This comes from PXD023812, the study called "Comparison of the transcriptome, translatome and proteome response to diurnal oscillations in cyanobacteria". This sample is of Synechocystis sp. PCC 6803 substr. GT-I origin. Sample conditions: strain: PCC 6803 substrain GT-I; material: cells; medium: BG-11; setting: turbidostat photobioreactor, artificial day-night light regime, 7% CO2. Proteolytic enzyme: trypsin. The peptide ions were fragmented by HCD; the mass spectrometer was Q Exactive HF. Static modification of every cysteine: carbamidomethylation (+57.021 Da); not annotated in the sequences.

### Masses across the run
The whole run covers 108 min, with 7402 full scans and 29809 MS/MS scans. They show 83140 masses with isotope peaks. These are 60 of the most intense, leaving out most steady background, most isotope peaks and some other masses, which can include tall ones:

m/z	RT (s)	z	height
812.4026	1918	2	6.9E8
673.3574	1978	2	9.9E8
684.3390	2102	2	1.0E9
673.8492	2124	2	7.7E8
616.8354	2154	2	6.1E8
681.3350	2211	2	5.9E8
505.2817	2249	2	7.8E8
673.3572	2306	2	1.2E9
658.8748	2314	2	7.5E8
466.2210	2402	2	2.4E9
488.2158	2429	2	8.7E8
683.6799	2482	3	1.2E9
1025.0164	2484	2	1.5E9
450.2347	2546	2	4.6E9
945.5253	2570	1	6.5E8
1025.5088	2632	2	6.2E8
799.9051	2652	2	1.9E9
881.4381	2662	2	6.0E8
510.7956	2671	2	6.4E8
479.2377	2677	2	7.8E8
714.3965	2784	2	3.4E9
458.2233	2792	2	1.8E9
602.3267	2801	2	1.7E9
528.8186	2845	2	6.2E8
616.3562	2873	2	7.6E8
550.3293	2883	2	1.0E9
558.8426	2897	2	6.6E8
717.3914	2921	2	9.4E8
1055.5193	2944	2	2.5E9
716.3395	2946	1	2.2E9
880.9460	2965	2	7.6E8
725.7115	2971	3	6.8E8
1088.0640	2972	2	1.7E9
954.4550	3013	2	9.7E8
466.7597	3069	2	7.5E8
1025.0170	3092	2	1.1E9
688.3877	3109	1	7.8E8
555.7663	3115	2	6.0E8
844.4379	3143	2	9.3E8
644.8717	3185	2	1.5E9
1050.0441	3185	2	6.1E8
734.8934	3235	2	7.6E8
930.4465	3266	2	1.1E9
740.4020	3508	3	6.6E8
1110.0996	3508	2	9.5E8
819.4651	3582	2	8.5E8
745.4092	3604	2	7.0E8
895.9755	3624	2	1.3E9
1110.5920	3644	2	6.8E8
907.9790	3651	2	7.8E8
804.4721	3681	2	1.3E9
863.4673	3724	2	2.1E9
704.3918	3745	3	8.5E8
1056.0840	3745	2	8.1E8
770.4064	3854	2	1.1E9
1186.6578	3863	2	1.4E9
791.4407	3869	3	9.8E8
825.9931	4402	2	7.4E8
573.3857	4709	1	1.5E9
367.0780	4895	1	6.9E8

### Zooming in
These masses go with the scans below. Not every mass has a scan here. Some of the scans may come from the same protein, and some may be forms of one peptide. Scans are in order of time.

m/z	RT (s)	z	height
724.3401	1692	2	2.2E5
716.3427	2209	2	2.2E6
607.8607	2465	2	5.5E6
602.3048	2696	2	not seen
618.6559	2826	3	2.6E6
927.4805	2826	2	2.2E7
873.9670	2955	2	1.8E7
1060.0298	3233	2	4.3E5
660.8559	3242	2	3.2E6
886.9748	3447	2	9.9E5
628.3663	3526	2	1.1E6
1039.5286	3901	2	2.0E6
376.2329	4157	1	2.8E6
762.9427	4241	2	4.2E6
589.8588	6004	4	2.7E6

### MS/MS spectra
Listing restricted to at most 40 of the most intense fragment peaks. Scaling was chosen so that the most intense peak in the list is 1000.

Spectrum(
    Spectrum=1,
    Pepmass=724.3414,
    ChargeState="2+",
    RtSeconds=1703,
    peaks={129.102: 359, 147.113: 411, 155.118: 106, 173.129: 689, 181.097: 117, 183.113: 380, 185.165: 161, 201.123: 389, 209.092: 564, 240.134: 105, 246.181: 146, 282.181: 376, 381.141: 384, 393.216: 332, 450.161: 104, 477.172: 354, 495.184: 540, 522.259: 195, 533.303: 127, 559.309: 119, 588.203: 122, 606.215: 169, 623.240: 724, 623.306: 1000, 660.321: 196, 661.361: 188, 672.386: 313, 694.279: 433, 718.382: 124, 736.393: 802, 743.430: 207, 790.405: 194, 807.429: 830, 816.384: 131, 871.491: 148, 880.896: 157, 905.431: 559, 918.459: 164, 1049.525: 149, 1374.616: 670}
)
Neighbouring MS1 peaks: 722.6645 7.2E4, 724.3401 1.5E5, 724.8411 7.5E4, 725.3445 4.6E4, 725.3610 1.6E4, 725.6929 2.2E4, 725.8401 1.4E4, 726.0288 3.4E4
Leading candidate: EPGDNQALTEM(+15.99)VK - confident
Source protein: Slr1103 protein (slr1103, P72747)
Fragment annotation: {"129.10": "y1-H2O", "147.11": "y1", "209.09": "b2-H2O", "246.18": "y2", "381.14": "b4-H2O", "393.22": "y3", "495.18": "b5-H2O", "522.26": "y4", "559.31": "y5-CH4SO", "623.24": "b6-H2O", "623.31": "y5", "694.28": "b7-H2O", "718.38": "y6-H2O", "736.39": "y6", "743.43": "y7-CH4SO", "790.41": "y7-NH3", "807.43": "y7", "871.49": "y8-CH4SO", "918.46": "y8-NH3", "1049.53": "y9"}

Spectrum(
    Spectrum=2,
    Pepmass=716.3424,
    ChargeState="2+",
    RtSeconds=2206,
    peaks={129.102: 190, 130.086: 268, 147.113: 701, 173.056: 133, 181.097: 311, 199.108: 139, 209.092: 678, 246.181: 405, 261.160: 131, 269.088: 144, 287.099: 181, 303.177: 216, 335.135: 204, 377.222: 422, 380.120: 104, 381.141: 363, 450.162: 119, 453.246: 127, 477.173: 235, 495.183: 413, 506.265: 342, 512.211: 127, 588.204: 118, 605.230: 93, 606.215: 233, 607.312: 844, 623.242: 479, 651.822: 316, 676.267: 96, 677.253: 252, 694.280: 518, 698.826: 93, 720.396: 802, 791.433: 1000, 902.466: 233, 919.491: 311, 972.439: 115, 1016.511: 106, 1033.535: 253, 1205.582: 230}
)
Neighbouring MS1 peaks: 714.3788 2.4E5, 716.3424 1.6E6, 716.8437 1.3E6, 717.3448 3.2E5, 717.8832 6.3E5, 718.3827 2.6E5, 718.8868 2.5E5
Against scan 1, this peptide measures about 16.00 Da lighter. The peaks in common include scan 1's y1 and y2. Moved by the same mass: scan 1's y3 to 377.22, y4 to 506.27, y5 to 607.31, y6 to 720.40, y7 to 791.43.
Leading candidate: EPGDNQALTEMVK - confident
Source protein: Slr1103 protein (slr1103, P72747)
Fragment annotation: {"129.10": "y1-H2O", "130.09": "y1-NH3", "147.11": "y1", "173.06": "int(GD)", "199.11": "a2", "209.09": "b2-H2O", "246.18": "y2", "287.10": "int(GDN)", "377.22": "y3", "381.14": "b4-H2O", "495.18": "b5-H2O", "506.27": "y4", "512.21": "int(PGDNQ)", "607.31": "y5", "623.24": "b6-H2O", "651.82": "y12++", "694.28": "b7-H2O", "720.40": "y6", "791.43": "y7", "902.47": "y8-NH3", "919.49": "y8", "1016.51": "y9-NH3", "1033.54": "y9", "1205.58": "y11"}

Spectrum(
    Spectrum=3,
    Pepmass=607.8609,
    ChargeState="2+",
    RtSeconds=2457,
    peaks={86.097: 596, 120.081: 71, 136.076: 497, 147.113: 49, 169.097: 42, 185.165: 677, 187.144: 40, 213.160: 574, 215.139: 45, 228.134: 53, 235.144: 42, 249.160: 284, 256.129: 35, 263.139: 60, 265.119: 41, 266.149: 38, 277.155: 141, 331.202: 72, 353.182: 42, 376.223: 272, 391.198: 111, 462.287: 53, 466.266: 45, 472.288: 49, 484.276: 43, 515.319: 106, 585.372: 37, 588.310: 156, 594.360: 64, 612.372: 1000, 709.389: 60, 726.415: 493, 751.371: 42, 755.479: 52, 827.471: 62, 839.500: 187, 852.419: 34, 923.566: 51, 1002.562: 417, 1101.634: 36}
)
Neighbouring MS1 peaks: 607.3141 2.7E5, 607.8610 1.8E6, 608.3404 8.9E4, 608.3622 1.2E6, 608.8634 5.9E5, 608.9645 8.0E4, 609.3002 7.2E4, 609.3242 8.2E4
Leading candidate: IVYLNPPASIK - confident
Source protein: Slr1103 protein (slr1103, P72747)
Fragment annotation: {"86.10": "imm(L/I)", "136.08": "imm(Y)", "147.11": "y1", "169.10": "int(PA)", "185.17": "a2", "213.16": "b2", "228.13": "int(LN)", "235.14": "int(VY-CO)", "249.16": "y5-H2O++", "256.13": "int(PAS)", "263.14": "int(VY)", "266.15": "int(PPA)", "277.16": "int(YL)", "353.18": "int(PPAS)", "376.22": "b3", "391.20": "int(YLN)", "466.27": "int(PPASI)", "515.32": "y5", "594.36": "y6-H2O", "612.37": "y6", "709.39": "y7-NH3", "726.42": "y7", "839.50": "y8", "1002.56": "y9", "1101.63": "y10"}

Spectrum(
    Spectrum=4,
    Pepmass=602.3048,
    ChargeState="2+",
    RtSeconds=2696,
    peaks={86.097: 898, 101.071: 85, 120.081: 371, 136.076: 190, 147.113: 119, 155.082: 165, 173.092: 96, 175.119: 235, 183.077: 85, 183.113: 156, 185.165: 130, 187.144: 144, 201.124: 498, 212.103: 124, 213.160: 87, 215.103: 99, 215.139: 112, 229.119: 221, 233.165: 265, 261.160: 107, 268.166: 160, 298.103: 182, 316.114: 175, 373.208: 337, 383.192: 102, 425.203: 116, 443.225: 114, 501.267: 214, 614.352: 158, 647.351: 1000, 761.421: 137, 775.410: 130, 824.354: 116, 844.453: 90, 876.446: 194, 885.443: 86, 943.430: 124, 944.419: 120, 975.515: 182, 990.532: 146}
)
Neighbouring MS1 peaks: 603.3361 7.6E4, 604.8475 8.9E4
Leading candidate: EADLQPLFDR - fairly confident
Source protein: 5-formyltetrahydrofolate cyclo-ligase (sll1643, P73038)
Fragment annotation: {"86.10": "imm(L/I)", "101.07": "imm(Q)", "120.08": "imm(F)", "173.09": "a2", "175.12": "y1", "183.08": "b2-H2O", "298.10": "b3-H2O", "316.11": "b3", "647.35": "y5", "775.41": "y6"}

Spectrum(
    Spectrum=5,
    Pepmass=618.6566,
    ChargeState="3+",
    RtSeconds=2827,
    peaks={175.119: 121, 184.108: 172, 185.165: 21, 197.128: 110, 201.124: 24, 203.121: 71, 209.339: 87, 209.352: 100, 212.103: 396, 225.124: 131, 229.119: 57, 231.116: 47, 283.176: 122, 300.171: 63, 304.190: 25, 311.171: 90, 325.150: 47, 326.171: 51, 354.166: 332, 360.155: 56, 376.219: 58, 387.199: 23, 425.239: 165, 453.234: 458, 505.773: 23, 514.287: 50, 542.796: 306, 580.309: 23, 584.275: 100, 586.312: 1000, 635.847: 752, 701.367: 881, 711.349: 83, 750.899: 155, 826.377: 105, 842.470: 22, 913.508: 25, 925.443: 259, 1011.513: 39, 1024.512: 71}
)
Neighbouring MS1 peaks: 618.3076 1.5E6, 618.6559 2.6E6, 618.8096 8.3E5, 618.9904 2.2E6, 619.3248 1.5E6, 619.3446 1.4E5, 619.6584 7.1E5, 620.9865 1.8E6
Leading candidate: (-17.03)-QLEVMVSGPGAGRETAIR - fairly confident
Source protein: Small ribosomal subunit protein uS11 (rpsK, P73298)
Fragment annotation: {"175.12": "y1", "197.13": "a2", "201.12": "int(EV-CO)", "203.12": "int(VM-CO)", "212.10": "int(GPG)", "225.12": "b2", "229.12": "int(EV)", "231.12": "int(VM)", "326.17": "a3", "354.17": "b3", "387.20": "int(RET)", "425.24": "a4", "453.23": "b4", "505.77": "y10-NH3++", "514.29": "y10++", "542.80": "y11++", "584.28": "b5", "586.31": "y12++", "635.85": "y13++", "701.37": "y14++", "750.90": "y15++"}

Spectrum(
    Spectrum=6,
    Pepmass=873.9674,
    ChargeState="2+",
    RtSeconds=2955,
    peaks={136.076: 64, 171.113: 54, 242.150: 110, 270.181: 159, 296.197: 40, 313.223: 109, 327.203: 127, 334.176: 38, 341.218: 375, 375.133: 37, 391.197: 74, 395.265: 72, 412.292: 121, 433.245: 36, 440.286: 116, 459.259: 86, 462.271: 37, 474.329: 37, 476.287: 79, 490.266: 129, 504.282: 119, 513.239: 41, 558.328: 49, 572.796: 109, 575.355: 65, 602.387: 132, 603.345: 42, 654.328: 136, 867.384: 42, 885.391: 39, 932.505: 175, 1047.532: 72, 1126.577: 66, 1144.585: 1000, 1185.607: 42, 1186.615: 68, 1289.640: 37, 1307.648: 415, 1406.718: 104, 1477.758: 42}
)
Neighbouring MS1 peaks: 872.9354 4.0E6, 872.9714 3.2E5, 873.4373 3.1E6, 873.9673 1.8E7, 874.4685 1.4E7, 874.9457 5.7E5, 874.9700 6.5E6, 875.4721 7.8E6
Leading candidate: VGIAVYPDGGTDGATLLK - fairly confident
Source protein: Slr1103 protein (slr1103, P72747)
Fragment annotation: {"136.08": "imm(Y)", "171.11": "int(GI)", "242.15": "int(GIA)", "270.18": "b3", "313.22": "a4", "334.18": "int(AVY)", "341.22": "b4", "412.29": "a5", "440.29": "b5", "474.33": "y4", "572.80": "y12++", "575.36": "a6", "602.39": "y6", "603.35": "b6", "654.33": "y13++", "932.51": "y10", "1047.53": "y11", "1126.58": "y12-H2O", "1144.59": "y12", "1289.64": "y13-H2O", "1307.65": "y13", "1406.72": "y14", "1477.76": "y15"}

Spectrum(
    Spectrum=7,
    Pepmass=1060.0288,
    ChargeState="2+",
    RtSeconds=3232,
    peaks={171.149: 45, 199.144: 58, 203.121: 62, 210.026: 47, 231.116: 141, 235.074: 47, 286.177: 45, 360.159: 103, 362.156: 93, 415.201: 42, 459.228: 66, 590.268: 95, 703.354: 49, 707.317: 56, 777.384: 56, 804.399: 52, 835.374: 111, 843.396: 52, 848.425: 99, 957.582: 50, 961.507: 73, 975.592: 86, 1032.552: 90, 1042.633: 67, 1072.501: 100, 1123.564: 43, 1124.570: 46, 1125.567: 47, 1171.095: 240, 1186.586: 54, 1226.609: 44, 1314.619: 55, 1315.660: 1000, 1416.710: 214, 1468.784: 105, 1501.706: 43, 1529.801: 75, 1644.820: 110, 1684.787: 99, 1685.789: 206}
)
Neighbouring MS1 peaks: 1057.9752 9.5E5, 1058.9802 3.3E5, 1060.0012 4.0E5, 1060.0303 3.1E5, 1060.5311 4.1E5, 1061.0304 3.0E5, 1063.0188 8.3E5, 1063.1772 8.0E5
Leading candidate: MVMLDLTPQEIANTSTQAR - confident
Source protein: DNA polymerase III subunit alpha (Fragments) (dnaE-N, P74750)
Fragment annotation: {"203.12": "a2", "231.12": "b2", "360.16": "int(MLD)", "362.16": "b3", "459.23": "int(VMLD)", "590.27": "b5", "703.35": "b6", "777.38": "y7", "804.40": "b7", "848.43": "y8", "961.51": "y9", "1315.66": "y12", "1416.71": "y13", "1529.80": "y14"}

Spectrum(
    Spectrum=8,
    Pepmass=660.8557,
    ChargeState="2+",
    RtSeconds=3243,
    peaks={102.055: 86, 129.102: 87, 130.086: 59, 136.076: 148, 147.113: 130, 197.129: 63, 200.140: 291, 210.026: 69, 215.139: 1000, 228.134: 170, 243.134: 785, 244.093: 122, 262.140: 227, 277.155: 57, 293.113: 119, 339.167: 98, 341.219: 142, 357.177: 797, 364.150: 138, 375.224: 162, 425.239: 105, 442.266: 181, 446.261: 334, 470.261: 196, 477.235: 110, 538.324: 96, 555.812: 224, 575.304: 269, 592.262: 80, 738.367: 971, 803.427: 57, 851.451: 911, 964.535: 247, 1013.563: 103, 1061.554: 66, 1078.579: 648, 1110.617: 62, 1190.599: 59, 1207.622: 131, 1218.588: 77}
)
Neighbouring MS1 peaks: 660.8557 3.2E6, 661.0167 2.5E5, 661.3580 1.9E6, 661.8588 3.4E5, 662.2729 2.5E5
Leading candidate: LENLLYEALDK - confident
Source protein: Slr1103 protein (slr1103, P72747)
Fragment annotation: {"102.06": "imm(E)", "129.10": "y1-H2O", "130.09": "y1-NH3", "136.08": "imm(Y)", "147.11": "y1", "200.14": "int(NL-CO)", "215.14": "a2", "228.13": "int(NL)", "243.13": "b2", "244.09": "int(EN)", "262.14": "y2", "277.16": "int(LY)", "293.11": "int(YE)", "339.17": "b3-H2O", "341.22": "int(NLL)", "357.18": "b3", "364.15": "int(YEA)", "375.22": "y3", "442.27": "a4", "446.26": "y4", "470.26": "b4", "477.24": "int(LYEA)", "575.30": "y5", "738.37": "y6", "851.45": "y7", "964.54": "y8", "1061.55": "y9-NH3", "1078.58": "y9", "1190.60": "y10-NH3", "1207.62": "y10"}

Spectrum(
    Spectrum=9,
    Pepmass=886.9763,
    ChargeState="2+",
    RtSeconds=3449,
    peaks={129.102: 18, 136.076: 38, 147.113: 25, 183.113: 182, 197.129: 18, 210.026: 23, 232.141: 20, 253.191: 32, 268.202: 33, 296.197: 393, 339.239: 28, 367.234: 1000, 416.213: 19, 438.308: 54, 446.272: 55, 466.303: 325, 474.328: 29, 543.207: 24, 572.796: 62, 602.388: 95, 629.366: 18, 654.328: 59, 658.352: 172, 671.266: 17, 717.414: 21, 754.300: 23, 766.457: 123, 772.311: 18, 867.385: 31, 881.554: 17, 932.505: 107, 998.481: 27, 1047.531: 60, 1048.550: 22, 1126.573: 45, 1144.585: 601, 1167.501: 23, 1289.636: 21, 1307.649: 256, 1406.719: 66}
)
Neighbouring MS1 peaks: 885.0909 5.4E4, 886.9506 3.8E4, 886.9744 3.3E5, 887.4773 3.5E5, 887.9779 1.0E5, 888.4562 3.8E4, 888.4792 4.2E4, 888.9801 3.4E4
Relative to scan 6, the neutral mass is about 26.02 Da heavier. The peaks in common include that scan's y6, y10, y11, y12, y12++, y13, y13++ and y14. Moved by the same mass: scan 6's b3 to 296.20, b4 to 367.23, b5 to 466.30, b6 to 629.37.
Leading candidate: (+26.02)-VGIAVYPDGGTDGATLLK - fairly confident
Source protein: Slr1103 protein (slr1103, P72747)
Fragment annotation: {"129.10": "y1-H2O", "136.08": "imm(Y)", "147.11": "y1", "183.11": "b2", "268.20": "a3", "296.20": "b3", "339.24": "a4", "367.23": "b4", "438.31": "a5", "466.30": "b5", "474.33": "y4", "543.21": "int(PDGGTD)", "572.80": "y12++", "602.39": "y6", "629.37": "b6", "654.33": "y13++", "717.41": "y7", "932.51": "y10", "1047.53": "y11", "1126.57": "y12-H2O", "1144.59": "y12", "1289.64": "y13-H2O", "1307.65": "y13", "1406.72": "y14"}

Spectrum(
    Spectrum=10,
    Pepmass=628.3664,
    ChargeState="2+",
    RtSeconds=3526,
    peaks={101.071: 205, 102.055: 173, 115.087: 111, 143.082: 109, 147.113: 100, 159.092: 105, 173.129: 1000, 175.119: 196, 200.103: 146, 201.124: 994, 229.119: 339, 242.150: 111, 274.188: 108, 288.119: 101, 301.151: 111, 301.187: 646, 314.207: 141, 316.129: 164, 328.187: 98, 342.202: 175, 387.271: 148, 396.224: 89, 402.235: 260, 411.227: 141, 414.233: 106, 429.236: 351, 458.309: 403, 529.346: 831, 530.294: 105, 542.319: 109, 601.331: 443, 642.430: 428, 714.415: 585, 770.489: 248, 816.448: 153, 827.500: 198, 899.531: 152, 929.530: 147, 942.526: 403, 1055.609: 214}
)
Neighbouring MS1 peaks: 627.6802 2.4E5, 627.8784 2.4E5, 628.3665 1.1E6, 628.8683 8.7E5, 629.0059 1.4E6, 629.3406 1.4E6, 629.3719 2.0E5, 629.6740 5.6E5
Leading candidate: SLLDILAQTPGK - confident
Source protein: Slr1968 protein (slr1968, P74108)
Fragment annotation: {"101.07": "imm(Q)", "147.11": "y1", "173.13": "a2", "200.10": "int(AQ)", "201.12": "b2", "229.12": "int(LD)", "301.15": "int(AQT)", "301.19": "y3", "314.21": "b3", "342.20": "int(LLD)", "402.24": "y4", "411.23": "b4-H2O", "414.23": "int(LAQT)", "429.24": "b4", "530.29": "y5", "542.32": "b5", "601.33": "y6", "714.42": "y7", "827.50": "y8", "942.53": "y9", "1055.61": "y10"}

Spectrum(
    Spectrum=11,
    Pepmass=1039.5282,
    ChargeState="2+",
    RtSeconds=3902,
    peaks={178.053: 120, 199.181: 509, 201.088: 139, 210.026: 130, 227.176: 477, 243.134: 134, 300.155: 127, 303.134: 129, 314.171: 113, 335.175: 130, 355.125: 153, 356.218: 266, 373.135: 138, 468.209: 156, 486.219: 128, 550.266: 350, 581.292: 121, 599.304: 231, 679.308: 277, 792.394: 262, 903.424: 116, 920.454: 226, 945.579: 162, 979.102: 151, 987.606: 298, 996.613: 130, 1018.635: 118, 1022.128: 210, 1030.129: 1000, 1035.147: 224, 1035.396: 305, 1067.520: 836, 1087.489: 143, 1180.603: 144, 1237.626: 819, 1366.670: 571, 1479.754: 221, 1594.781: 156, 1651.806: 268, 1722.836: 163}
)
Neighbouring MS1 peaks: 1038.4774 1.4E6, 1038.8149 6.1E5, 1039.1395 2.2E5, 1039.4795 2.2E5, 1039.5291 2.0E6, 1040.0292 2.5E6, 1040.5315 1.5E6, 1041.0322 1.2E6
Leading candidate: LLEAGDLEGIFQLESQGMK - confident
Source protein: DNA polymerase III subunit alpha (Fragments) (dnaE-N, P74750)
Fragment annotation: {"199.18": "a2", "201.09": "int(EA)", "227.18": "b2", "243.13": "int(LE)", "300.16": "int(LEG)", "314.17": "int(LEA)", "335.18": "y3", "356.22": "b3", "373.14": "int(EAGD)", "550.27": "y5", "581.29": "b6-H2O", "599.30": "b6", "679.31": "y6", "792.39": "y7", "903.42": "y8-NH3", "920.45": "y8", "1067.52": "y9", "1180.60": "y10", "1237.63": "y11", "1366.67": "y12", "1479.75": "y13", "1594.78": "y14", "1651.81": "y15", "1722.84": "y16"}

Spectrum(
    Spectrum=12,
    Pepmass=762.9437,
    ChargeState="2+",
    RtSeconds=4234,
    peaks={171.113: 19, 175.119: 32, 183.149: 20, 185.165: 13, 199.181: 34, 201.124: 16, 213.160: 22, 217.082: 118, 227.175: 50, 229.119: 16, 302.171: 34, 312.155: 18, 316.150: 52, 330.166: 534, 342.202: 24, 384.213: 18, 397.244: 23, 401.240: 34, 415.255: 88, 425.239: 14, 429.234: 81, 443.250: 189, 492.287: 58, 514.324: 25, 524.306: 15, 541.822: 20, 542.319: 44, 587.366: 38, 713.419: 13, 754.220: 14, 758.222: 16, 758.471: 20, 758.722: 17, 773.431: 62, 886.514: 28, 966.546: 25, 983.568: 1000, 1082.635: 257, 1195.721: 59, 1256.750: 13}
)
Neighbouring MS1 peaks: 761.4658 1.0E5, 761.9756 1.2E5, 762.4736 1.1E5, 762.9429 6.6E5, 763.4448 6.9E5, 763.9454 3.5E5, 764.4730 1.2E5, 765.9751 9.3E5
Leading candidate: TDLIVPIGEWILR - confident
Source protein: Slr1103 protein (slr1103, P72747)
Fragment annotation: {"171.11": "int(IG)", "175.12": "y1", "185.17": "int(IV-CO)", "199.18": "int(LI-CO)", "201.12": "int(DL-CO)", "213.16": "int(IV)", "217.08": "b2", "227.18": "int(LI)", "229.12": "int(DL)", "302.17": "a3", "312.16": "b3-H2O", "330.17": "b3", "342.20": "int(DLI)", "415.26": "a4", "425.24": "b4-H2O", "443.25": "b4", "492.29": "y8++", "514.32": "a5", "524.31": "b5-H2O", "541.82": "y9++", "542.32": "b5", "587.37": "y4", "773.43": "y6", "886.51": "y7", "966.55": "y8-NH3", "983.57": "y8", "1082.64": "y9", "1195.72": "y10"}

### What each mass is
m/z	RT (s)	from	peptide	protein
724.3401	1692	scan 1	EPGDNQALTEM(+15.99)VK	Slr1103 protein (P72747)
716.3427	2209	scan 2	EPGDNQALTEMVK	Slr1103 protein (P72747)
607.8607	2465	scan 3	IVYLNPPASIK	Slr1103 protein (P72747)
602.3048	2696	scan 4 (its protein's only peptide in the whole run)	EADLQPLFDR	5-formyltetrahydrofolate cyclo-ligase (P73038) (rests on one peptide)
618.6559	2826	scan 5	(-17.03)-QLEVMVSGPGAGRETAIR	rpsK
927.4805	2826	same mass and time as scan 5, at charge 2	(-17.03)-QLEVMVSGPGAGRETAIR	rpsK
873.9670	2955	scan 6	VGIAVYPDGGTDGATLLK	Slr1103 protein (P72747)
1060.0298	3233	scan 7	MVMLDLTPQEIANTSTQAR	dnaE-N
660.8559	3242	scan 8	LENLLYEALDK	Slr1103 protein (P72747)
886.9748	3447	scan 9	(+26.02)-VGIAVYPDGGTDGATLLK	Slr1103 protein (P72747)
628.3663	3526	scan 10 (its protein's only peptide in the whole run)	SLLDILAQTPGK	Slr1968 protein (P74108) (rests on one peptide)
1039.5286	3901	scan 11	LLEAGDLEGIFQLESQGMK	dnaE-N
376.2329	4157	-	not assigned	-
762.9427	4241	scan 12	TDLIVPIGEWILR	Slr1103 protein (P72747)
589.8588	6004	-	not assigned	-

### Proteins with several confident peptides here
- Scans 1, 2, 3, 6, 8, 9 and 12: 5 peptides of Slr1103 protein (slr1103, P72747). These scans cover residues 189-199, 362-374, 397-414, 448-458 and 505-517 of its 706 residues.
- Scans 7 and 11: 2 peptides of DNA polymerase III subunit alpha (Fragments) (dnaE-N, P74750). These scans cover residues 624-642 and 1267-1285 of its 1355 residues.